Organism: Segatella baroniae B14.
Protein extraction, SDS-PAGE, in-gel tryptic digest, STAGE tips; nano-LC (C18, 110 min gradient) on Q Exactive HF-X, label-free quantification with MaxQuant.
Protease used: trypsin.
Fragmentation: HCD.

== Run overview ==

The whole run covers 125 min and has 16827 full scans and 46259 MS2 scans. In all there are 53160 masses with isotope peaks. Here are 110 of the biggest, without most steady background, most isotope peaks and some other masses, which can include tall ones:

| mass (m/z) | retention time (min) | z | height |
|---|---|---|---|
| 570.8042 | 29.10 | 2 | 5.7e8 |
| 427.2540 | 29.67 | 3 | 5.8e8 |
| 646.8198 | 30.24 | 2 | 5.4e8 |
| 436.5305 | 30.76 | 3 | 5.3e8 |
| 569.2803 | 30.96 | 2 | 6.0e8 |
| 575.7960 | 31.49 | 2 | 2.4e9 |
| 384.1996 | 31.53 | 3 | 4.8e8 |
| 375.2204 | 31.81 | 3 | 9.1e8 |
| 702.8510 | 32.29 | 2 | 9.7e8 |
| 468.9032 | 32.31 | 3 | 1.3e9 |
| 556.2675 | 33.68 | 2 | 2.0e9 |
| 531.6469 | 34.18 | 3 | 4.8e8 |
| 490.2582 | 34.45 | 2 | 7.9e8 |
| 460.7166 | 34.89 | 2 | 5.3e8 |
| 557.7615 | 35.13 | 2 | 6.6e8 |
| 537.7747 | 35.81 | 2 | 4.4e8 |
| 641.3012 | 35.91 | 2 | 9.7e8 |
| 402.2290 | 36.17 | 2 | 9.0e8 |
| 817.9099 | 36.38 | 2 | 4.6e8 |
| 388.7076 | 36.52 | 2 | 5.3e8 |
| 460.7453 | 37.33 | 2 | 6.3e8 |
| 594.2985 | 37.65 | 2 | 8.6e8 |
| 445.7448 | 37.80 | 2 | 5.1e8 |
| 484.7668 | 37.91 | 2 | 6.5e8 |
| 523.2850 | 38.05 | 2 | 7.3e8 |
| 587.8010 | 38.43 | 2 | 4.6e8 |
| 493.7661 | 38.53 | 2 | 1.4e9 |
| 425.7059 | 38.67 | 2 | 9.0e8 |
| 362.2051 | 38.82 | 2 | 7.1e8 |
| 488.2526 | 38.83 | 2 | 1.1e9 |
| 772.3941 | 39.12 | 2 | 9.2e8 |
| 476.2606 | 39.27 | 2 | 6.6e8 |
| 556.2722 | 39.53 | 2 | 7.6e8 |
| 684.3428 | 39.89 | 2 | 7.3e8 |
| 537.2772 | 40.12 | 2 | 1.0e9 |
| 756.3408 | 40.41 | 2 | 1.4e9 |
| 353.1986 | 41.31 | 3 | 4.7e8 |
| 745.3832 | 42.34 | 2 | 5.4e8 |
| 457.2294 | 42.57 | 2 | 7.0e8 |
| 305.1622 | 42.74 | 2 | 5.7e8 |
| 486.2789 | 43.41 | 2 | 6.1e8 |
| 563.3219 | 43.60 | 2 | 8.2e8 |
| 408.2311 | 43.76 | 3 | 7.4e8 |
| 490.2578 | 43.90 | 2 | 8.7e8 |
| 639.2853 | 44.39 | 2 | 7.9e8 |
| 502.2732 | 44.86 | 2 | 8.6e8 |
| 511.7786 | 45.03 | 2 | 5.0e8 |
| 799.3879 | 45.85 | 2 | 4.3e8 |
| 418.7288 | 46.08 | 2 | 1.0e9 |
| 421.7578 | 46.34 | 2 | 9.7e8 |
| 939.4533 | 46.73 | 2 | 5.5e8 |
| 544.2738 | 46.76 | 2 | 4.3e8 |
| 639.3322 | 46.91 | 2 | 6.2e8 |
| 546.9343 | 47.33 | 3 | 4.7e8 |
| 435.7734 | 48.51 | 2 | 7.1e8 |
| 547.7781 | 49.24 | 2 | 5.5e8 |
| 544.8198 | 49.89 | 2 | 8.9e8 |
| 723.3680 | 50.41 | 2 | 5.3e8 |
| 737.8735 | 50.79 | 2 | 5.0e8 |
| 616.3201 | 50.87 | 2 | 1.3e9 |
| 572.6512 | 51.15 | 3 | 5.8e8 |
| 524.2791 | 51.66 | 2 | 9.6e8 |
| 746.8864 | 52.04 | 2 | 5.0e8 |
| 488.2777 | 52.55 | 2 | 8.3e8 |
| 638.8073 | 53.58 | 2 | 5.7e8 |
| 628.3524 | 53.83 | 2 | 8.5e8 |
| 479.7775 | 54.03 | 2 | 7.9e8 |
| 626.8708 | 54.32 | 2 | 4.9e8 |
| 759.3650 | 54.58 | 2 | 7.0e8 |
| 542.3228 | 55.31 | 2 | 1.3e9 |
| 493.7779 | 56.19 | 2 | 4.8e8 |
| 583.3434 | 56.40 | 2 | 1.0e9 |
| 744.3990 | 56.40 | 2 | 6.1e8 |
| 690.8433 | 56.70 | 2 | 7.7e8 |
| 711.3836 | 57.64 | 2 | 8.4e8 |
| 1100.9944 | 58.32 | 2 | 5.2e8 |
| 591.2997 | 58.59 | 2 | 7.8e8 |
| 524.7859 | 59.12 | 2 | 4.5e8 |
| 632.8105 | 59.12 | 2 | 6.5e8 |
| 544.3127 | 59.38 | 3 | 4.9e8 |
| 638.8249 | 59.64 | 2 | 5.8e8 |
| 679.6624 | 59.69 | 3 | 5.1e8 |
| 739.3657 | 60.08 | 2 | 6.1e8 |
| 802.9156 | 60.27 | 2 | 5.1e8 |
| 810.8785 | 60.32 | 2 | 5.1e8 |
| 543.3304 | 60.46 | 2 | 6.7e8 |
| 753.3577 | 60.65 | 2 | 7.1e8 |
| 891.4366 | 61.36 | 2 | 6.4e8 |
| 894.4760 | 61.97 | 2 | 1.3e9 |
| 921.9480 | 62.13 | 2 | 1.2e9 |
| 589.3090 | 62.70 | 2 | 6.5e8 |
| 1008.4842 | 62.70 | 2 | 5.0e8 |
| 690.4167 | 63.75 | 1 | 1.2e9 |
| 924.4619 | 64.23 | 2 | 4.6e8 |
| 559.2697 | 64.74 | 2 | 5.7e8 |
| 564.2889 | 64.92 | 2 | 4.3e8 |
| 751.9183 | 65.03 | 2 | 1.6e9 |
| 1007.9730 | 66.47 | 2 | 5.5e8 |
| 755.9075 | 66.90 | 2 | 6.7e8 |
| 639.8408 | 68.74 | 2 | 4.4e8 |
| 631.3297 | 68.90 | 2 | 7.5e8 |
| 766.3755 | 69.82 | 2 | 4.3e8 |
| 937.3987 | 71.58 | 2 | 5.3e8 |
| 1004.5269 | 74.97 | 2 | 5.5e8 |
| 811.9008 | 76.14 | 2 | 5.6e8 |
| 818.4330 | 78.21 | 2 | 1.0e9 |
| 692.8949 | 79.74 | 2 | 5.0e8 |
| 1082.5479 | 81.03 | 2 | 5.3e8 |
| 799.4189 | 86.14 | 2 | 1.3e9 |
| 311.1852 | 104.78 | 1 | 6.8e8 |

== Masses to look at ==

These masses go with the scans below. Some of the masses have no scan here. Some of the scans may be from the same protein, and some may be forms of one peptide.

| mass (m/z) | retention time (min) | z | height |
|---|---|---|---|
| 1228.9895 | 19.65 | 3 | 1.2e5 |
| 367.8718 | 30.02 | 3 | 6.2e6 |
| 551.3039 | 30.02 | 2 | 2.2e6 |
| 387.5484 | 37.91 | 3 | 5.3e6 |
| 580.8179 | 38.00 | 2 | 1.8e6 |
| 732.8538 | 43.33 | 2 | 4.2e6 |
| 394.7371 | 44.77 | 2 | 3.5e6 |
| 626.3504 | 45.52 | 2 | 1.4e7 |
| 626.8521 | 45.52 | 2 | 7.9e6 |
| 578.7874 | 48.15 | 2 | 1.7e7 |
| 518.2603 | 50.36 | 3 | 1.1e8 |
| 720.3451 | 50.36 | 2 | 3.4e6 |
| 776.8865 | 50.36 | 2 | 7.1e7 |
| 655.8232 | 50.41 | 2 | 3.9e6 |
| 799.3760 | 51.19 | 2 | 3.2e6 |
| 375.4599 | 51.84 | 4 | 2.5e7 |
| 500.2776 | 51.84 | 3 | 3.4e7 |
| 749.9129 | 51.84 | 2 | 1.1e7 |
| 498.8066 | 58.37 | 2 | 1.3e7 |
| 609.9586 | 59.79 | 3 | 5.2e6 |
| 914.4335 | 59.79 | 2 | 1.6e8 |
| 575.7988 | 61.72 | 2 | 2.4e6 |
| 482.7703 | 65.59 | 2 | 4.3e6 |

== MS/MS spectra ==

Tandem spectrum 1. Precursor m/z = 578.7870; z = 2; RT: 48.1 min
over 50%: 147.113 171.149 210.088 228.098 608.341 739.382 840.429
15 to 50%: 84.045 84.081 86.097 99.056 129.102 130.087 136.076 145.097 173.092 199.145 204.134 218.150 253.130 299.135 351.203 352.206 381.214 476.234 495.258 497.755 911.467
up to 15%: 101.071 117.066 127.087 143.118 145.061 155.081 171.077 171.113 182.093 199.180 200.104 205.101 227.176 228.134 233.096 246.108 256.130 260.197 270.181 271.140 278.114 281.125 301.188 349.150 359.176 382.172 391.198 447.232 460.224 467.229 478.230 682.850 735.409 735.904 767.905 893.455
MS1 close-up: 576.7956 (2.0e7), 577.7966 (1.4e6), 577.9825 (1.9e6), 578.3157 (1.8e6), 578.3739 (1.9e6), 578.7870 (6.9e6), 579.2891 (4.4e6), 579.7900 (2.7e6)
Candidates:
#1 GSTATMLNYAK, probability 0.99
From: Quinolinate synthase (nadA, D8DXP7, Segatella baroniae)
Fragment annotation:
- 147.113: y1+ +K
- 218.150: y2+ +A
- 381.214: y3+ +Y
- 495.258: y4+ +N
- 608.341: y5+ +L
- 739.382: y6+ +M
- 840.429: y7+ +T
- 911.467: y8+ +A
- 145.061: b2+ +GS
- 246.108: b3+ +T
- 129.102: y1-H2O+
- 130.087: y1-NH3+
- 478.230: y4-NH3+
- 893.455: y8-H2O+
- 447.232: y8-H2O++
- 497.755: y9-H2O++
- 228.098: b3-H2O+
- 299.135: b4-H2O+
- 117.066: a2+
- 145.097: int TA-CO
- 155.081: int TA-H2O
- 173.092: int TA
- 205.101: int TM-CO
- 228.134: int LN
- 233.096: int TM
- 278.114: int NY
- 349.150: int NYA
- 359.176: int MLN
- 391.198: int LNY
- 460.224: int TMLN
- 84.081: imm K-NH3
- 86.097: imm L/I
- 136.076: imm Y

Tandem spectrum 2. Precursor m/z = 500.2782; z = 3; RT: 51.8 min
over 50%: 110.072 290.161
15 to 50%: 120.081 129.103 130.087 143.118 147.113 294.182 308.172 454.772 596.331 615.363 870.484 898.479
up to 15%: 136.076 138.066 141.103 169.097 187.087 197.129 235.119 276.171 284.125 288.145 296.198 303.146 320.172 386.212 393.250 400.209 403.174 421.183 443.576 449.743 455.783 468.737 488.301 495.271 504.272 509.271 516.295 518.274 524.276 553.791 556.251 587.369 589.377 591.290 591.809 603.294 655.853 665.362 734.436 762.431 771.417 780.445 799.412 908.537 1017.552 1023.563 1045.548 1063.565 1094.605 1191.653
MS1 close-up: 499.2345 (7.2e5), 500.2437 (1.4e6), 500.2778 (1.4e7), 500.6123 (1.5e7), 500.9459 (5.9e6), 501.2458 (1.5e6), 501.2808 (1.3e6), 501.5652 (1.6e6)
Candidates:
#1 GIHPADYRPVVFK, probability 0.99
From: Large ribosomal subunit protein bL31B (rpmE, D8DUU3, Segatella baroniae)
Fragment annotation:
- 147.113: y1+ +K
- 294.182: y2+ +F
- 393.250: y3+ +V
- 197.129: y3++
- 589.377: y5+ +PV
- 908.537: y7+ +YR
- 454.772: y7++
- 1023.563: y8+ +D
- 1094.605: y9+ +A
- 1191.653: y10+ +P
- 596.331: y10++
- 443.576: y11+++ +H
- 308.172: b3+ +GIH
- 591.290: b6+ +PAD
- 553.791: b10++
- 129.103: y1-H2O+
- 130.087: y1-NH3+
- 276.171: y2-H2O+
- 655.853: y11-H2O++
- 290.161: b3-H2O+
- 143.118: a2+
- 141.103: int PA-CO
- 169.097: int PA
- 235.119: int HP
- 284.125: int PAD
- 296.198: int PVV
- 320.172: int YR
- 421.183: int HPAD
- 516.295: int YRPV
- 603.294: int PADYR
- 110.072: imm H
- 120.081: imm F
- 136.076: imm Y

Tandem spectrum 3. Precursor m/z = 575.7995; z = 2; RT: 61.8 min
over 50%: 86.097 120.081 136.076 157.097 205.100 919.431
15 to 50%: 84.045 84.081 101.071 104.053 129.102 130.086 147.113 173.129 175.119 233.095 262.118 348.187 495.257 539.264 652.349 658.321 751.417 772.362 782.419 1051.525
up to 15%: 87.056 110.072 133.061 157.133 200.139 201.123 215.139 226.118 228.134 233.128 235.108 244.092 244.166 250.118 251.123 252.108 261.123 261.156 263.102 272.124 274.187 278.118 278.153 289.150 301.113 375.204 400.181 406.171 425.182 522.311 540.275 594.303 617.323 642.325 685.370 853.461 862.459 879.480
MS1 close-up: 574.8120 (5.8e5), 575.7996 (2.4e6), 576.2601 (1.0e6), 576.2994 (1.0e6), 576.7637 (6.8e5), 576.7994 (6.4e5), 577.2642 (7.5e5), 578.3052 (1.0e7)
Candidates:
#1 VGDQVINFMK, probability 0.99
From: Fructokinase (PBR_0038, D8DXK5, Segatella baroniae)
Fragment annotation:
- 147.113: y1+ +K
- 278.153: y2+ +M
- 539.264: y4+ +NF
- 652.349: y5+ +I
- 751.417: y6+ +V
- 879.480: y7+ +Q
- 1051.525: y9+ +GD
- 157.097: b2+ +VG
- 272.124: b3+ +D
- 400.181: b4+ +Q
- 130.086: y1-NH3+
- 129.102: a2+
- 301.113: int GDQ
- 375.204: int INF
- 84.045: imm Q-NH3
- 84.081: imm K-NH3
- 86.097: imm L/I
- 87.056: imm N
- 101.071: imm Q
- 104.053: imm M
- 120.081: imm F

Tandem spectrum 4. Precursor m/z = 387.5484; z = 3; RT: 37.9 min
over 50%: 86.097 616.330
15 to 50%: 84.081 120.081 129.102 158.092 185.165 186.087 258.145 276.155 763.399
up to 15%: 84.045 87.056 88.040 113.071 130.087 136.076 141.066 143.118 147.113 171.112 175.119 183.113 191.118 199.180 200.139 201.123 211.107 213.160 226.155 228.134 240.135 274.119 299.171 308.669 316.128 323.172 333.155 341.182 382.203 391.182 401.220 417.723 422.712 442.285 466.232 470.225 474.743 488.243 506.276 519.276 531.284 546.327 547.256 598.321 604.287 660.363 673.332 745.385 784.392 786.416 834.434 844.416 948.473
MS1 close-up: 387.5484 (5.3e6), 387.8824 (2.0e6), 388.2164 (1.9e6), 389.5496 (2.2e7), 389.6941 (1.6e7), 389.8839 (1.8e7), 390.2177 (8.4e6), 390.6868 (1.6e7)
Candidates:
#1 VINAFPKDEK, probability 0.99
From: Quinolinate synthase (nadA, D8DXP7, Segatella baroniae)
Fragment annotation:
- 147.113: y1+ +K
- 276.155: y2+ +E
- 391.182: y3+ +D
- 519.276: y4+ +K
- 616.330: y5+ +P
- 308.669: y5++
- 763.399: y6+ +F
- 382.203: y6++
- 834.434: y7+ +A
- 417.723: y7++
- 948.473: y8+ +N
- 474.743: y8++
- 531.284: y9++ +I
- 213.160: b2+ +VI
- 129.102: y1-H2O+
- 130.087: y1-NH3+
- 258.145: y2-H2O+
- 598.321: y5-H2O+
- 745.385: y6-H2O+
- 466.232: y8-NH3++
- 185.165: a2+
- 158.092: int NA-CO
- 186.087: int NA
- 200.139: int IN-CO
- 226.155: int PK
- 228.134: int IN
- 299.171: int INA
- 333.155: int NAF
- 341.182: int PKD
- 470.225: int PKDE
- 84.045: imm E-H2O
- 84.081: imm K-NH3
- 86.097: imm L/I
- 87.056: imm N
- 88.040: imm D
- 120.081: imm F

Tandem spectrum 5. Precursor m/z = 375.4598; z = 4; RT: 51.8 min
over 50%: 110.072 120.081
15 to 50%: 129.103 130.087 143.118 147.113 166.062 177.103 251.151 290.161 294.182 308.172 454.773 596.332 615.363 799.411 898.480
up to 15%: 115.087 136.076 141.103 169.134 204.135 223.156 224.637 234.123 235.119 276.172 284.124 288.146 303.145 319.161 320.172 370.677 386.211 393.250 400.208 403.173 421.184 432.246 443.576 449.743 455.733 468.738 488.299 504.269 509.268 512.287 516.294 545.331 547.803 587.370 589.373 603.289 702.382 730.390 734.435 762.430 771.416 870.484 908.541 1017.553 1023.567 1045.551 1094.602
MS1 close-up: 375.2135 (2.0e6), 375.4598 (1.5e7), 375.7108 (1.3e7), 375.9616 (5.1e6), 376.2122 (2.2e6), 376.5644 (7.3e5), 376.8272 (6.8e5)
The same neutral mass as scan 2, at another charge and at about the same time. Recurring here: scan 2's y3+, y5+, y7+, y7++, y8+, y9+, y10++ and y11+++.
Candidates:
#1 GIHPADYRPVVFK, probability 0.99
From: Large ribosomal subunit protein bL31B (rpmE, D8DUU3, Segatella baroniae)
Fragment annotation:
- 147.113: y1+ +K
- 294.182: y2+ +F
- 393.250: y3+ +V
- 589.373: y5+ +PV
- 908.541: y7+ +YR
- 454.773: y7++
- 1023.567: y8+ +D
- 512.287: y8++
- 1094.602: y9+ +A
- 547.803: y9++
- 596.332: y10++ +P
- 443.576: y11+++ +H
- 308.172: b3+ +GIH
- 455.733: b8++
- 129.103: y1-H2O+
- 130.087: y1-NH3+
- 276.172: y2-H2O+
- 290.161: b3-H2O+
- 143.118: a2+
- 223.156: int IH-CO
- 235.119: int HP
- 251.151: int IH
- 284.124: int PAD
- 320.172: int YR
- 421.184: int HPAD
- 516.294: int YRPV
- 603.289: int PADYR
- 110.072: imm H
- 120.081: imm F
- 136.076: imm Y

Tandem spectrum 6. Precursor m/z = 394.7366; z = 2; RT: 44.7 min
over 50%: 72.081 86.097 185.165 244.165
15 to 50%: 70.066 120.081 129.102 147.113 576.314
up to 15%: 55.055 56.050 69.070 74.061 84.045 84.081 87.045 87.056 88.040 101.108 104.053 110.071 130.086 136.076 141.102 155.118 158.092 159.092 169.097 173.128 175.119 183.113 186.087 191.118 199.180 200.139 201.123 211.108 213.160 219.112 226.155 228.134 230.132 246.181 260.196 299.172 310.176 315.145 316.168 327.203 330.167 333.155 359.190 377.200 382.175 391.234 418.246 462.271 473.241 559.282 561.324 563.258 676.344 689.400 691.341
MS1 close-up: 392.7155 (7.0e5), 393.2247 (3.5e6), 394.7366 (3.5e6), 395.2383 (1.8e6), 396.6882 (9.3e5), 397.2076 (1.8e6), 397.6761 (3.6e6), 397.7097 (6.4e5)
Relative to scan 4, the neutral mass is about 372.16 Da lighter. The peaks in common include scan 4's b2+ and y1+. Moved by the same mass: scan 4's y5+ to 244.165 (y2+ here), y6+ to 391.234 (y3+ here), y7+ to 462.271 (y4+ here), y8+ to 576.314 (y5+ here).
Candidates:
#1 VINAFPK, probability 0.99
From: Quinolinate synthase (nadA, D8DXP7, Segatella baroniae)
Fragment annotation:
- 147.113: y1+ +K
- 244.165: y2+ +P
- 391.234: y3+ +F
- 462.271: y4+ +A
- 576.314: y5+ +N
- 689.400: y6+ +I
- 213.160: b2+ +VI
- 327.203: b3+ +N
- 129.102: y1-H2O+
- 130.086: y1-NH3+
- 226.155: y2-H2O+
- 559.282: y5-NH3+
- 310.176: b3-NH3+
- 185.165: a2+
- 158.092: int NA-CO
- 186.087: int NA
- 191.118: int AF-CO
- 200.139: int IN-CO
- 219.112: int AF
- 228.134: int IN
- 299.172: int INA
- 316.168: int AFP
- 333.155: int NAF
- 70.066: imm P
- 72.081: imm V
- 84.081: imm K-NH3
- 86.097: imm L/I
- 87.056: imm N
- 101.108: imm K
- 120.081: imm F

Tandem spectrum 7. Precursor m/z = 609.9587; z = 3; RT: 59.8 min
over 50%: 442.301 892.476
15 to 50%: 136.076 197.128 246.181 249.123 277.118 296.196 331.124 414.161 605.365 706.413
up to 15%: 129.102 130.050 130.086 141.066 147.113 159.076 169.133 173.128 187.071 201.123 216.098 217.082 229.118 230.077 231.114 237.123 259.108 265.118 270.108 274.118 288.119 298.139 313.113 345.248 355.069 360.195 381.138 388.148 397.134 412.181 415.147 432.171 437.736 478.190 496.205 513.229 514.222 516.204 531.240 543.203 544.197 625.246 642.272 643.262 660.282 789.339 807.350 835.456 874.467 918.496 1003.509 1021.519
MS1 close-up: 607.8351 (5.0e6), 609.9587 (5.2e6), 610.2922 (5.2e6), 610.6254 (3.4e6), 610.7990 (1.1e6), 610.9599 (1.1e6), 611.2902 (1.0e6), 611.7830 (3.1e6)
Candidates:
#1 TNDTVEFEGETYPVVK, probability 0.99
From: Large ribosomal subunit protein bL31B (rpmE, D8DUU3, Segatella baroniae)
Fragment annotation:
- 147.113: y1+ +K
- 246.181: y2+ +V
- 345.248: y3+ +V
- 173.128: y3++
- 442.301: y4+ +P
- 605.365: y5+ +Y
- 706.413: y6+ +T
- 835.456: y7+ +E
- 892.476: y8+ +G
- 1021.519: y9+ +E
- 216.098: b2+ +TN
- 331.124: b3+ +D
- 432.171: b4+ +T
- 531.240: b5+ +V
- 660.282: b6+ +E
- 807.350: b7+ +F
- 129.102: y1-H2O+
- 130.086: y1-NH3+
- 874.467: y8-H2O+
- 437.736: y8-H2O++
- 1003.509: y9-H2O+
- 313.113: b3-H2O+
- 414.161: b4-H2O+
- 415.147: b4-NH3+
- 513.229: b5-H2O+
- 642.272: b6-H2O+
- 643.262: b6-NH3+
- 789.339: b7-H2O+
- 159.076: int EG-CO
- 169.133: int PV-CO
- 187.071: int EG
- 197.128: int PV
- 201.123: int TV
- 217.082: int DT
- 229.118: int VE
- 230.077: int ND
- 237.123: int TY-CO
- 249.123: int EF-CO
- 259.108: int EF-H2O
- 265.118: int TY
- 270.108: int GET-H2O
- 277.118: int EF
- 288.119: int GET
- 296.196: int PVV
- 136.076: imm Y

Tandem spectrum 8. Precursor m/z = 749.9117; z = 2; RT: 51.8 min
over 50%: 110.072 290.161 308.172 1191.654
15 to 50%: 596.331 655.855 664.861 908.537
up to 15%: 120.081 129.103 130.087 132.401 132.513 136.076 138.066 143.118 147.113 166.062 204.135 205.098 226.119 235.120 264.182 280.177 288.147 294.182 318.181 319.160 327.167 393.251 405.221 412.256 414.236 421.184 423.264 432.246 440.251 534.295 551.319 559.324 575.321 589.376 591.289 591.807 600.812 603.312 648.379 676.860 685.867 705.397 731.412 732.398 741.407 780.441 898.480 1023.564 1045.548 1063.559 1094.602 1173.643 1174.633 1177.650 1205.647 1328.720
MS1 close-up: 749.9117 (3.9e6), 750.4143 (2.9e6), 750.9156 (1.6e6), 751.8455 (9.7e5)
Same neutral mass as scan 5, in a different charge state and at about the same time. The peaks in common include scan 5's y1+, y2+, y3+, y5+, y7+, y8+, y9+ and y10++.
Candidates:
#1 GIHPADYRPVVFK, probability 0.99
From: Large ribosomal subunit protein bL31B (rpmE, D8DUU3, Segatella baroniae)
Fragment annotation:
- 147.113: y1+ +K
- 294.182: y2+ +F
- 393.251: y3+ +V
- 589.376: y5+ +PV
- 908.537: y7+ +YR
- 1023.564: y8+ +D
- 1094.602: y9+ +A
- 1191.654: y10+ +P
- 596.331: y10++
- 1328.720: y11+ +H
- 664.861: y11++
- 308.172: b3+ +GIH
- 405.221: b4+ +P
- 591.289: b6+ +AD
- 1205.647: b11+
- 676.860: b12++ +F
- 129.103: y1-H2O+
- 130.087: y1-NH3+
- 1173.643: y10-H2O+
- 1174.633: y10-NH3+
- 655.855: y11-H2O++
- 290.161: b3-H2O+
- 143.118: a2+
- 280.177: a3+
- 1177.650: a11+
- 741.407: prec-NH3++
- 235.120: int HP
- 421.184: int HPAD
- 110.072: imm H
- 120.081: imm F
- 136.076: imm Y

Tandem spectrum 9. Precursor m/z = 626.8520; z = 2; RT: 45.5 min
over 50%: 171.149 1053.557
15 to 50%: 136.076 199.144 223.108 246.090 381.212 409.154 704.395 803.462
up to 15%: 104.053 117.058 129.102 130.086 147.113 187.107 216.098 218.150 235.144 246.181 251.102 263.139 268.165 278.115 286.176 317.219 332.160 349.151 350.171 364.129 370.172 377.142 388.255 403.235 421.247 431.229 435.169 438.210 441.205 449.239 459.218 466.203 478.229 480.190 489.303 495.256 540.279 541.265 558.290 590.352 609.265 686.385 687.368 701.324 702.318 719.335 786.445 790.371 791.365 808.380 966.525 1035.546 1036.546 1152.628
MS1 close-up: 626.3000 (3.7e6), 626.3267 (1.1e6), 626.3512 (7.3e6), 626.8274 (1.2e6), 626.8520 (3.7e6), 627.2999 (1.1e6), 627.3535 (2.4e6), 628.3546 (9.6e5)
Candidates:
#1 VVSYVNTTAAVK isolated at M+1, probability 0.99
From: Quinolinate synthase (nadA, D8DXP7, Segatella baroniae)
Fragment annotation:
- 147.113: y1+ +K
- 246.181: y2+ +V
- 317.219: y3+ +A
- 388.255: y4+ +A
- 489.303: y5+ +T
- 590.352: y6+ +T
- 704.395: y7+ +N
- 803.462: y8+ +V
- 966.525: y9+ +Y
- 1053.557: y10+ +S
- 1152.628: y11+ +V
- 199.144: b2+ +VV
- 286.176: b3+ +S
- 449.239: b4+ +Y
- 129.102: y1-H2O+
- 130.086: y1-NH3+
- 686.385: y7-H2O+
- 687.368: y7-NH3+
- 1035.546: y10-H2O+
- 268.165: b3-H2O+
- 431.229: b4-H2O+
- 171.149: a2+
- 421.247: a4+
- 187.107: int VS
- 216.098: int NT
- 223.108: int SY-CO
- 235.144: int YV-CO
- 251.102: int SY
- 263.139: int YV
- 332.160: int VSY-H2O
- 350.171: int VSY
- 478.229: int YVNT
- 136.076: imm Y
- 1036.546: y10-H2O+ 13C

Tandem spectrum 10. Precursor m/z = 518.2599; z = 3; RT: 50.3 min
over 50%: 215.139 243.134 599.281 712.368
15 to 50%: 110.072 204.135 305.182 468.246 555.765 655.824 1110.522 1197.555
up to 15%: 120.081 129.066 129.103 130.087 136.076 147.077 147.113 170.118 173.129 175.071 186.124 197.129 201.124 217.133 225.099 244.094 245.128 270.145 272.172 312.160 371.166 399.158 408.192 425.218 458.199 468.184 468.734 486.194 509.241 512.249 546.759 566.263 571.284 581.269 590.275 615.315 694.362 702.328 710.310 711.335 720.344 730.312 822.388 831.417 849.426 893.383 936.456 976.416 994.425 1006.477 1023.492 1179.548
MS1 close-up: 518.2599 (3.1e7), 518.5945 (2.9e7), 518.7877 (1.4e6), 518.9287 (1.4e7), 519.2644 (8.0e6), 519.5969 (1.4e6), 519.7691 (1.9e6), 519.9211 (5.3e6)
Candidates:
#1 IEISSSSHPFYTGK, probability 0.99
From: Large ribosomal subunit protein bL31B (rpmE, D8DUU3, Segatella baroniae)
Fragment annotation:
- 147.113: y1+ +K
- 204.135: y2+ +G
- 305.182: y3+ +T
- 468.246: y4+ +Y
- 615.315: y5+ +F
- 712.368: y6+ +P
- 849.426: y7+ +H
- 425.218: y7++
- 936.456: y8+ +S
- 468.734: y8++
- 1023.492: y9+ +S
- 512.249: y9++
- 1110.522: y10+ +S
- 555.765: y10++
- 1197.555: y11+ +S
- 599.281: y11++
- 655.824: y12++ +I
- 720.344: y13++ +E
- 243.134: b2+ +IE
- 129.103: y1-H2O+
- 130.087: y1-NH3+
- 186.124: y2-H2O+
- 694.362: y6-H2O+
- 831.417: y7-H2O+
- 546.759: y10-H2O++
- 1179.548: y11-H2O+
- 590.275: y11-H2O++
- 711.335: y13-H2O++
- 215.139: a2+
- 147.077: int SS-CO
- 173.129: int IS-CO
- 175.071: int SS
- 201.124: int IS
- 217.133: int PF-CO
- 225.099: int SH
- 245.128: int PF
- 408.192: int PFY
- 509.241: int PFYT
- 566.263: int PFYTG
- 110.072: imm H
- 120.081: imm F
- 136.076: imm Y

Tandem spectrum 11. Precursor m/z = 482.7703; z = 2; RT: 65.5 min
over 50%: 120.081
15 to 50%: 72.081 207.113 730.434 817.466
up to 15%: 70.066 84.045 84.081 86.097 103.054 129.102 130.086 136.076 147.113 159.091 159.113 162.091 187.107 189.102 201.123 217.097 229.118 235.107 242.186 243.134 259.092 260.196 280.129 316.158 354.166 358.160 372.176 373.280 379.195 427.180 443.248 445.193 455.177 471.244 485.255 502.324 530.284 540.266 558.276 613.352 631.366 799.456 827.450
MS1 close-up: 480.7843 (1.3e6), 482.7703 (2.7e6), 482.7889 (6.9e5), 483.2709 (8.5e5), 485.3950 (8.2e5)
Candidates:
#1 FSVEEIIK, probability 0.99
From: Quinolinate synthase (nadA, D8DXP7, Segatella baroniae)
Fragment annotation:
- 147.113: y1+ +K
- 260.196: y2+ +I
- 373.280: y3+ +I
- 502.324: y4+ +E
- 631.366: y5+ +E
- 730.434: y6+ +V
- 817.466: y7+ +S
- 235.107: b2+ +FS
- 129.102: y1-H2O+
- 130.086: y1-NH3+
- 242.186: y2-H2O+
- 613.352: y5-H2O+
- 799.456: y7-H2O+
- 217.097: b2-H2O+
- 207.113: a2+
- 159.113: int SV-CO
- 187.107: int SV
- 201.123: int VE-CO
- 229.118: int VE
- 243.134: int EI
- 259.092: int EE
- 354.166: int EEI-H2O
- 358.160: int VEE
- 372.176: int EEI
- 445.193: int SVEE
- 471.244: int VEEI
- 72.081: imm V
- 84.045: imm E-H2O
- 84.081: imm K-NH3
- 86.097: imm L/I
- 120.081: imm F

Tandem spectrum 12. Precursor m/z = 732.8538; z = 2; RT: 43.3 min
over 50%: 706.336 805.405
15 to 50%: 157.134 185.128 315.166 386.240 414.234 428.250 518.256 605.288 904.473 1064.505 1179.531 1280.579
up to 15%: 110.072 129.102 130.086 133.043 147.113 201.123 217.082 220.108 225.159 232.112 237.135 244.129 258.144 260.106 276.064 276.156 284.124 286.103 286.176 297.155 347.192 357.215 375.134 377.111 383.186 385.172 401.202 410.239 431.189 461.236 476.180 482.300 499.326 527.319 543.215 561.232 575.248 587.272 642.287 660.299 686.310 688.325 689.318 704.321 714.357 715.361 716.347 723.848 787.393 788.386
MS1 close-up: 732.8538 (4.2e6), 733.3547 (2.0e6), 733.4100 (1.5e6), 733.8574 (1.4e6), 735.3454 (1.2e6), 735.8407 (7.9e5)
Candidates:
#1 ALTDC(cam)VVTSGNAEK, probability 0.99
From: Quinolinate synthase (nadA, D8DXP7, Segatella baroniae)
Fragment annotation:
- 147.113: y1+ +K
- 276.156: y2+ +E
- 347.192: y3+ +A
- 461.236: y4+ +N
- 518.256: y5+ +G
- 605.288: y6+ +S
- 706.336: y7+ +T
- 805.405: y8+ +V
- 904.473: y9+ +V
- 1064.505: y10+ +C(cam)
- 1179.531: y11+ +D
- 1280.579: y12+ +T
- 185.128: b2+ +AL
- 286.176: b3+ +T
- 401.202: b4+ +D
- 561.232: b5+ +C(cam)
- 660.299: b6+ +V
- 129.102: y1-H2O+
- 130.086: y1-NH3+
- 258.144: y2-H2O+
- 688.325: y7-H2O+
- 787.393: y8-H2O+
- 788.386: y8-NH3+
- 642.287: b6-H2O+
- 157.134: a2+
- 723.848: prec-H2O++
- 201.123: int VT
- 217.082: int TD
- 232.112: int C(cam)V-CO
- 260.106: int C(cam)V
- 276.064: int DC(cam)
- 375.134: int DC(cam)V
- 377.111: int TDC(cam)
- 476.180: int TDC(cam)V
- 133.043: imm C(cam)

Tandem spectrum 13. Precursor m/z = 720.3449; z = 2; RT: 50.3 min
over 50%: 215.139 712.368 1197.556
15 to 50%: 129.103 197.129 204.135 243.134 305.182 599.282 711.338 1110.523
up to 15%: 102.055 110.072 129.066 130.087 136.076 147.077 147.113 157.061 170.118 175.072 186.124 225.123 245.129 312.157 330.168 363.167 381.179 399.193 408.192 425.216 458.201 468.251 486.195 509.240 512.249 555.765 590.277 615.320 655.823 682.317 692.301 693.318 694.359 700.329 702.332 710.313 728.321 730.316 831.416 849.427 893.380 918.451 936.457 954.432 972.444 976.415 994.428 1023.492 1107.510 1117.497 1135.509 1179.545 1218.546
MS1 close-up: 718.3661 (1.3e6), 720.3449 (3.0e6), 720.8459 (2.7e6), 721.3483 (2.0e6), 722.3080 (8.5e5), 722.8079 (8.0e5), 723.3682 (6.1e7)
Relative to scan 10, this peptide measures about 113.08 Da lighter. The two peak together, so the shorter may have broken off the longer in the ion source. The peaks in common include scan 10's y8+, y9+, y9++, y10+, y10++, y11+, y11++ and y12++.
Candidates:
#1 EISSSSHPFYTGK, probability 0.99
From: Large ribosomal subunit protein bL31B (rpmE, D8DUU3, Segatella baroniae)
Fragment annotation:
- 147.113: y1+ +K
- 204.135: y2+ +G
- 305.182: y3+ +T
- 468.251: y4+ +Y
- 615.320: y5+ +F
- 712.368: y6+ +P
- 849.427: y7+ +H
- 425.216: y7++
- 936.457: y8+ +S
- 1023.492: y9+ +S
- 512.249: y9++
- 1110.523: y10+ +S
- 555.765: y10++
- 1197.556: y11+ +S
- 599.282: y11++
- 655.823: y12++ +I
- 243.134: b2+ +EI
- 330.168: b3+ +S
- 728.321: b7+
- 972.444: b9+ +PF
- 1135.509: b10+ +Y
- 129.103: y1-H2O+
- 130.087: y1-NH3+
- 186.124: y2-H2O+
- 694.359: y6-H2O+
- 831.416: y7-H2O+
- 918.451: y8-H2O+
- 1179.545: y11-H2O+
- 590.277: y11-H2O++
- 225.123: b2-H2O+
- 312.157: b3-H2O+
- 710.313: b7-H2O+
- 954.432: b9-H2O+
- 1117.497: b10-H2O+
- 1218.546: b11-H2O+
- 102.055: a1+
- 215.139: a2+
- 700.329: a7+
- 1107.510: a10+
- 711.338: prec-H2O++
- 147.077: int SS-CO
- 157.061: int SS-H2O
- 175.072: int SS
- 245.129: int PF
- 408.192: int PFY
- 509.240: int PFYT
- 110.072: imm H
- 136.076: imm Y

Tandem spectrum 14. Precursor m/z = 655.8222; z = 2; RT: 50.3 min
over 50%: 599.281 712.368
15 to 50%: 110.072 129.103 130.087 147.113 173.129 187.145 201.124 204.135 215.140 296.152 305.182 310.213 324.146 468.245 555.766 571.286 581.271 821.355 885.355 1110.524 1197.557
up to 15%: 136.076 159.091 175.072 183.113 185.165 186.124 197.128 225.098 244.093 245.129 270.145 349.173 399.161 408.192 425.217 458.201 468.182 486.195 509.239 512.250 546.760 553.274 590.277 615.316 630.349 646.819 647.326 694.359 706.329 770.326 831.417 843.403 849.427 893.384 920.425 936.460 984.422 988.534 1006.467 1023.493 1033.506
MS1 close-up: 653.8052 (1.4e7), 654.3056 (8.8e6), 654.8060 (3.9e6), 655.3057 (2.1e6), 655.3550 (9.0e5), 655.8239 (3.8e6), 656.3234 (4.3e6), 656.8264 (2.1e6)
Against scan 13, this peptide measures about 129.05 Da lighter. Shared peaks include scan 13's y7+, y7++, y8+, y9+, y9++, y10+, y10++ and y11+. Moved by the same mass: that scan's b3+ to 201.124 (b2+ here), b7+ to 599.281 (b6+ here), b9+ to 843.403 (b8+ here), b10+ to 1006.467 (b9+ here).
Candidates:
#1 ISSSSHPFYTGK, probability 0.99
From: Large ribosomal subunit protein bL31B (rpmE, D8DUU3, Segatella baroniae)
Fragment annotation:
- 147.113: y1+ +K
- 204.135: y2+ +G
- 305.182: y3+ +T
- 468.245: y4+ +Y
- 615.316: y5+ +F
- 712.368: y6+ +P
- 849.427: y7+ +H
- 425.217: y7++
- 936.460: y8+ +S
- 1023.493: y9+ +S
- 512.250: y9++
- 1110.524: y10+ +S
- 555.766: y10++
- 1197.557: y11+ +S
- 201.124: b2+ +IS
- 599.281: b6+
- 843.403: b8+ +PF
- 1006.467: b9+ +Y
- 129.103: y1-H2O+
- 130.087: y1-NH3+
- 186.124: y2-H2O+
- 694.359: y6-H2O+
- 831.417: y7-H2O+
- 546.760: y10-H2O++
- 590.277: y11-H2O++
- 183.113: b2-H2O+
- 270.145: b3-H2O+
- 581.271: b6-H2O+
- 173.129: a2+
- 571.286: a6+
- 646.819: prec-H2O++
- 175.072: int SS
- 225.098: int SH
- 245.129: int PF
- 399.161: int SSSH
- 408.192: int PFY
- 509.239: int PFYT
- 110.072: imm H
- 136.076: imm Y
- 647.326: prec-H2O++ 13C

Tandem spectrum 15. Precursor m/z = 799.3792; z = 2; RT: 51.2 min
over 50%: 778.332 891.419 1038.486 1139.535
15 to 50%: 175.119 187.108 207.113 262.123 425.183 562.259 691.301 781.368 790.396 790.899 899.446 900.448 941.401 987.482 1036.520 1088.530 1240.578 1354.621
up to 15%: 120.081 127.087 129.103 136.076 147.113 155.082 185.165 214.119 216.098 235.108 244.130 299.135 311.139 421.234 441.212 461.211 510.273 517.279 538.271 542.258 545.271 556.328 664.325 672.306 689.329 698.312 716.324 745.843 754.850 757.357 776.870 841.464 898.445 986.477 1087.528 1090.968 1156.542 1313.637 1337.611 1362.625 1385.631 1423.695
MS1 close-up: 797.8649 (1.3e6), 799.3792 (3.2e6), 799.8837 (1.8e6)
Candidates:
#1 SGVNTTFISETGNDR, probability 0.99
From: Fructokinase (PBR_0038, D8DXK5, Segatella baroniae)
Fragment annotation:
- 175.119: y1+ +R
- 461.211: y4+ +GND
- 562.259: y5+ +T
- 691.301: y6+ +E
- 778.332: y7+ +S
- 891.419: y8+ +I
- 1038.486: y9+ +F
- 1139.535: y10+ +T
- 1240.578: y11+ +T
- 1354.621: y12+ +N
- 244.130: b3+ +SGV
- 441.212: b5-H2O+
- 542.258: b6-H2O+
- 689.329: b7-H2O+
- 214.119: int VN
- 216.098: int NT
- 120.081: imm F

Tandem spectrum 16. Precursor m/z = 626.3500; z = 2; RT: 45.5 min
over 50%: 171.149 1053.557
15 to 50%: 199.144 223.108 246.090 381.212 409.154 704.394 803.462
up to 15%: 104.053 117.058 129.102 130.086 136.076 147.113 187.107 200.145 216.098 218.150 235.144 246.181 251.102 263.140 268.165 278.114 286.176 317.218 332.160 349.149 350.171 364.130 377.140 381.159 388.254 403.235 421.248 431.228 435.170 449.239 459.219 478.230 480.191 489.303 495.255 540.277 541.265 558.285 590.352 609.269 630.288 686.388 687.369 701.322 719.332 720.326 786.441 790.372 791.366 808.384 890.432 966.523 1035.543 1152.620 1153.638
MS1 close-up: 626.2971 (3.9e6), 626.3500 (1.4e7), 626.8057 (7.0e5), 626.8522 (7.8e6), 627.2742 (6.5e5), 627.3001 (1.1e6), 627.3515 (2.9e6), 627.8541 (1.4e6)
Candidates:
#1 VVSYVNTTAAVK, probability 0.99
From: Quinolinate synthase (nadA, D8DXP7, Segatella baroniae)
Fragment annotation:
- 147.113: y1+ +K
- 246.181: y2+ +V
- 317.218: y3+ +A
- 388.254: y4+ +A
- 489.303: y5+ +T
- 590.352: y6+ +T
- 704.394: y7+ +N
- 803.462: y8+ +V
- 966.523: y9+ +Y
- 1053.557: y10+ +S
- 1152.620: y11+ +V
- 199.144: b2+ +VV
- 286.176: b3+ +S
- 449.239: b4+ +Y
- 129.102: y1-H2O+
- 130.086: y1-NH3+
- 686.388: y7-H2O+
- 687.369: y7-NH3+
- 786.441: y8-NH3+
- 1035.543: y10-H2O+
- 268.165: b3-H2O+
- 431.228: b4-H2O+
- 171.149: a2+
- 421.248: a4+
- 187.107: int VS
- 216.098: int NT
- 223.108: int SY-CO
- 235.144: int YV-CO
- 251.102: int SY
- 263.140: int YV
- 332.160: int VSY-H2O
- 350.171: int VSY
- 478.230: int YVNT
- 136.076: imm Y

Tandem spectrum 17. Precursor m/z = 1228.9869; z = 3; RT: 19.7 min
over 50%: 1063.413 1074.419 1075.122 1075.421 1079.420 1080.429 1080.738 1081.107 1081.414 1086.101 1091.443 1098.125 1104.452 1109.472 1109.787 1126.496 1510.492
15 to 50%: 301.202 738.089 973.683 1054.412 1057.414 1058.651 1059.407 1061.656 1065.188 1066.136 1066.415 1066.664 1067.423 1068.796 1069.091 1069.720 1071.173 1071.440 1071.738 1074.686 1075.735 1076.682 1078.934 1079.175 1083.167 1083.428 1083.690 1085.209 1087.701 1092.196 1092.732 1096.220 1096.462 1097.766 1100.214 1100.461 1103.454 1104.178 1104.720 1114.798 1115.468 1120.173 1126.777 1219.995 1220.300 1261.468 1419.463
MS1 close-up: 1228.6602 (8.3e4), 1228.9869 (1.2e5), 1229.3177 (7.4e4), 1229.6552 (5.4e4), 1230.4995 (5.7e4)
Candidates: no confident match

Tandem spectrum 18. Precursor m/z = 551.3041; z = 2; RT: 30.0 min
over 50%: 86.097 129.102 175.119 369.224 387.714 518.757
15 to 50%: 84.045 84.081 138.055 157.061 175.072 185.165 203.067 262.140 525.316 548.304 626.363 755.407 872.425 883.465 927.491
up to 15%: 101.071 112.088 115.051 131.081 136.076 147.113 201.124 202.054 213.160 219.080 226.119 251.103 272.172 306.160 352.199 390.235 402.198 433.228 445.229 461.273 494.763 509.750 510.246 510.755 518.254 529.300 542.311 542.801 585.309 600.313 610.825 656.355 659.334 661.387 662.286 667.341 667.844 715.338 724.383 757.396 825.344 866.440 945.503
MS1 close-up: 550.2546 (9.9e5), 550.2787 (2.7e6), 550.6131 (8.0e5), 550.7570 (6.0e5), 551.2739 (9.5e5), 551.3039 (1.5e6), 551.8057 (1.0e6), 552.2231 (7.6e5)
Candidates:
#1 LVDTAGRVDR, probability 0.90
From: Large ribosomal subunit protein bL31B (rpmE, D8DUU3, Segatella baroniae)
Fragment annotation:
- 175.119: y1+ +R
- 387.714: y7++
- 445.229: y8++ +D
- 494.763: y9++ +V
- 213.160: b2+ +LV
- 927.491: b9+
- 585.309: y5-NH3+
- 757.396: y7-NH3+
- 872.425: y8-NH3+
- 185.165: a2+
- 86.097: imm L/I
- 112.088: imm R-NH3
Probably mixed in: AM(ox)QETGVPPR, charge 2, m/z 551.27; its peaks: b2+ 219.080, y2+ 272.172, y3+ 369.224, y5+ 525.316, y6+ 626.363, y7+ 755.407, y8+ 883.465

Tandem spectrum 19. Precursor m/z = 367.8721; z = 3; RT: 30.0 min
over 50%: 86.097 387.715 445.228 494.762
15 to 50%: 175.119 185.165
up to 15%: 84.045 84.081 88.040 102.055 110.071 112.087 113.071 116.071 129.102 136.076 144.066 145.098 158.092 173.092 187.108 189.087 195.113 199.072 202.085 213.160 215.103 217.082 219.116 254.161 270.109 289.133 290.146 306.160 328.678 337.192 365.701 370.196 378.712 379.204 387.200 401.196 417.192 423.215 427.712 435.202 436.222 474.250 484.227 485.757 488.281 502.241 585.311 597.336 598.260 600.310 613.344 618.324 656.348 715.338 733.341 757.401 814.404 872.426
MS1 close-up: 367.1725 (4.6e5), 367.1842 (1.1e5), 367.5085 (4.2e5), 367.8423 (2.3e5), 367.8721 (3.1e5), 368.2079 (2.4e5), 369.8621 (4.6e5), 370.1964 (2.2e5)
The same neutral mass as scan 18, at another charge and at about the same time. Recurring here: scan 18's b2+, y1+, y7++, y8++ and y9++.
Candidates:
#1 LVDTAGRVDR, probability 0.99
From: Large ribosomal subunit protein bL31B (rpmE, D8DUU3, Segatella baroniae)
Fragment annotation:
- 175.119: y1+ +R
- 290.146: y2+ +D
- 195.113: y3++ +V
- 337.192: y6++ +AGR
- 387.715: y7++ +T
- 445.228: y8++ +D
- 494.762: y9++ +V
- 213.160: b2+ +LV
- 158.092: y1-NH3+
- 585.311: y5-NH3+
- 656.348: y6-NH3+
- 328.678: y6-NH3++
- 757.401: y7-NH3+
- 378.712: y7-H2O++
- 379.204: y7-NH3++
- 872.426: y8-NH3+
- 436.222: y8-H2O++
- 485.757: y9-H2O++
- 185.165: a2+
- 145.098: int TA-CO
- 173.092: int TA
- 187.108: int VD-CO
- 189.087: int DT-CO
- 199.072: int DT-H2O
- 215.103: int VD
- 217.082: int DT
- 86.097: imm L/I
- 88.040: imm D
- 112.087: imm R-NH3

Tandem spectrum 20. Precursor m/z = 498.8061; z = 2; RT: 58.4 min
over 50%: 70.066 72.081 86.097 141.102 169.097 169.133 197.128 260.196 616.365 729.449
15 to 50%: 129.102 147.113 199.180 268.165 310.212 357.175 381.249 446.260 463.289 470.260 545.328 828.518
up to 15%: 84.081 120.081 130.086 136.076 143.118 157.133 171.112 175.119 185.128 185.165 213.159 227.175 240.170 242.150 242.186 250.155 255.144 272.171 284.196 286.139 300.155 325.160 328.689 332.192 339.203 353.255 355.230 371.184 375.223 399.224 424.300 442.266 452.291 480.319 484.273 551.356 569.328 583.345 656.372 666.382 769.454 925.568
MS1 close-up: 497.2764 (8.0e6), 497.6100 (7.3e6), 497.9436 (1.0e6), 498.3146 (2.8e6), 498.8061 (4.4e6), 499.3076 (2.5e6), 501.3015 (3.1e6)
Candidates:
#1 APVLAVADIK, probability 0.99
From: Quinolinate synthase (nadA, D8DXP7, Segatella baroniae)
Fragment annotation:
- 147.113: y1+ +K
- 260.196: y2+ +I
- 375.223: y3+ +D
- 446.260: y4+ +A
- 545.328: y5+ +V
- 616.365: y6+ +A
- 729.449: y7+ +L
- 828.518: y8+ +V
- 925.568: y9+ +P
- 463.289: y9++
- 169.097: b2+ +AP
- 268.165: b3+ +V
- 381.249: b4+ +L
- 452.291: b5+ +A
- 551.356: b6+ +V
- 129.102: y1-H2O+
- 130.086: y1-NH3+
- 242.186: y2-H2O+
- 250.155: b3-H2O+
- 141.102: a2+
- 240.170: a3+
- 353.255: a4+
- 143.118: int AV-CO
- 157.133: int LA-CO
- 169.133: int PV-CO
- 171.112: int AV
- 185.128: int LA
- 185.165: int VL-CO
- 197.128: int PV
- 213.159: int VL
- 242.150: int AVA
- 284.196: int VLA
- 286.139: int VAD
- 300.155: int ADI
- 310.212: int PVL
- 357.175: int AVAD
- 399.224: int VADI
- 480.319: int PVLAV
- 70.066: imm P
- 72.081: imm V
- 84.081: imm K-NH3
- 86.097: imm L/I

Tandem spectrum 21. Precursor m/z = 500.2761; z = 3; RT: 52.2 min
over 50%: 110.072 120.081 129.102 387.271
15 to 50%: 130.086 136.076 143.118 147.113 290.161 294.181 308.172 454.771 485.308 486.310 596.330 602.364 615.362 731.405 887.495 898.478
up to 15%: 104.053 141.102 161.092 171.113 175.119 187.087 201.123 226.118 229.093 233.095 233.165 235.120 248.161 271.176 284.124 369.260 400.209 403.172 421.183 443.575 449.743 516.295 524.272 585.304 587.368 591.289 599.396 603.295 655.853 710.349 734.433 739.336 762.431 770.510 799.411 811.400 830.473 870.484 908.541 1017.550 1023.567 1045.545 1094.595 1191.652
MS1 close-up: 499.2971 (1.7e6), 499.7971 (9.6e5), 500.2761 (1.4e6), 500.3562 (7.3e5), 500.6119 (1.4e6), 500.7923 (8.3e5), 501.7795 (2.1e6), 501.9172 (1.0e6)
Same neutral mass as scan 8, at another charge and at about the same time. Recurring here: scan 8's b6+, y1+, y2+, y7+, y8+, y9+, y10+ and y10++.
Candidates:
#1 GIHPADYRPVVFK, probability 0.99
From: Large ribosomal subunit protein bL31B (rpmE, D8DUU3, Segatella baroniae)
Fragment annotation:
- 147.113: y1+ +K
- 294.181: y2+ +F
- 908.541: y7+
- 454.771: y7++
- 1023.567: y8+ +D
- 1094.595: y9+ +A
- 1191.652: y10+ +P
- 596.330: y10++
- 443.575: y11+++ +H
- 171.113: b2+ +GI
- 308.172: b3+ +H
- 591.289: b6+ +PAD
- 129.102: y1-H2O+
- 130.086: y1-NH3+
- 655.853: y11-H2O++
- 290.161: b3-H2O+
- 143.118: a2+
- 235.120: int HP
- 284.124: int PAD
- 421.183: int HPAD
- 516.295: int YRPV
- 110.072: imm H
- 120.081: imm F
- 136.076: imm Y

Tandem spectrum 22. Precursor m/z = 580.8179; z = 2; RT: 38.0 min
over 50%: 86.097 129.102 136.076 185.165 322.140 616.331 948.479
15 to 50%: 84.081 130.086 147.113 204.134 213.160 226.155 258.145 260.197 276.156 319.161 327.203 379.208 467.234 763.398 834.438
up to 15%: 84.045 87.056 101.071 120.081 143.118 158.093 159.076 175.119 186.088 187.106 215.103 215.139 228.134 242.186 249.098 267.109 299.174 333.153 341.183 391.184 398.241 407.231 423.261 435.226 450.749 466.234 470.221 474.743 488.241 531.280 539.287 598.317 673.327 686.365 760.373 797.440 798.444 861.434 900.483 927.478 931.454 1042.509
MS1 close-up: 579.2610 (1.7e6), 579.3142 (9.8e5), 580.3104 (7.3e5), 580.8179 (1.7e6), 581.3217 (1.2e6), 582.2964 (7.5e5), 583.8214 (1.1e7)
Same neutral mass as scan 4, in a different charge state and at about the same time. Shared peaks include scan 4's y2+, y3+, y5+, y6+, y7+, y8+, y8++ and y9++.
Candidates:
#1 VINAFPKDEK, probability 0.99
From: Quinolinate synthase (nadA, D8DXP7, Segatella baroniae)
Fragment annotation:
- 147.113: y1+ +K
- 276.156: y2+ +E
- 391.184: y3+ +D
- 616.331: y5+ +PK
- 763.398: y6+ +F
- 834.438: y7+ +A
- 948.479: y8+ +N
- 474.743: y8++
- 531.280: y9++ +I
- 213.160: b2+ +VI
- 327.203: b3+ +N
- 398.241: b4+ +A
- 129.102: y1-H2O+
- 130.086: y1-NH3+
- 258.145: y2-H2O+
- 598.317: y5-H2O+
- 931.454: y8-NH3+
- 466.234: y8-NH3++
- 185.165: a2+
- 158.093: int NA-CO
- 186.088: int NA
- 226.155: int PK
- 228.134: int IN
- 299.174: int INA
- 333.153: int NAF
- 341.183: int PKD
- 84.045: imm E-H2O
- 84.081: imm K-NH3
- 86.097: imm L/I
- 87.056: imm N
- 120.081: imm F

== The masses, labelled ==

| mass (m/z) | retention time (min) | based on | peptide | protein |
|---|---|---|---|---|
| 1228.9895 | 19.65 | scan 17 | unlabelled | - |
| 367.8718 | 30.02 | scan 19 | LVDTAGRVDR | rpmE |
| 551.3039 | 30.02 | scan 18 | LVDTAGRVDR | rpmE |
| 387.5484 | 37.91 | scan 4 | VINAFPKDEK | nadA |
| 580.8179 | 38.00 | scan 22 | VINAFPKDEK | nadA |
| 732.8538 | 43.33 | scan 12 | ALTDC(cam)VVTSGNAEK | nadA |
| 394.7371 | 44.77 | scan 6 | VINAFPK | nadA |
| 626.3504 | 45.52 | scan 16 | VVSYVNTTAAVK | nadA |
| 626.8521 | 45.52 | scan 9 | VVSYVNTTAAVK isolated at M+1 | nadA |
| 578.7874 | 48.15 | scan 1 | GSTATMLNYAK | nadA |
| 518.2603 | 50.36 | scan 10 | IEISSSSHPFYTGK | rpmE |
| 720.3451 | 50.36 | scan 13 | EISSSSHPFYTGK | rpmE |
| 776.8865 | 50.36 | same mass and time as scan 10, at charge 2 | IEISSSSHPFYTGK | rpmE |
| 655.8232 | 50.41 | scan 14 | ISSSSHPFYTGK | rpmE |
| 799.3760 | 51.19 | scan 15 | SGVNTTFISETGNDR | Fructokinase (D8DXK5) |
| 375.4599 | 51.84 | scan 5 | GIHPADYRPVVFK | rpmE |
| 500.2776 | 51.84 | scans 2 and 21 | GIHPADYRPVVFK | rpmE |
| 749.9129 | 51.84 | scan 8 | GIHPADYRPVVFK | rpmE |
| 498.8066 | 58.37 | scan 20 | APVLAVADIK | nadA |
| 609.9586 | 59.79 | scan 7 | TNDTVEFEGETYPVVK | rpmE |
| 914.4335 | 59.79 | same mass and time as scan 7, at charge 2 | TNDTVEFEGETYPVVK | rpmE |
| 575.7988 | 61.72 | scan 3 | VGDQVINFMK | Fructokinase (D8DXK5) |
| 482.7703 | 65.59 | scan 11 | FSVEEIIK | nadA |

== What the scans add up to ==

- Scans 1, 4, 6, 9, 11, 12, 16, 20 and 22: 7 peptides of Quinolinate synthase (nadA, D8DXP7, Segatella baroniae). These scans cover residues 119-154, 188-195 and 213-233 of its 324 residues.
- Scans 2, 5, 7, 8, 10, 13, 14, 18, 19 and 21: 6 peptides of Large ribosomal subunit protein bL31B (rpmE, D8DUU3, Segatella baroniae). These scans cover residues 4-16, 32-61 and 64-73 of its 83 residues.
- Scans 3 and 15: 2 peptides of Fructokinase (PBR_0038, D8DXK5, Segatella baroniae). These scans cover residues 40-64 of its 312 residues.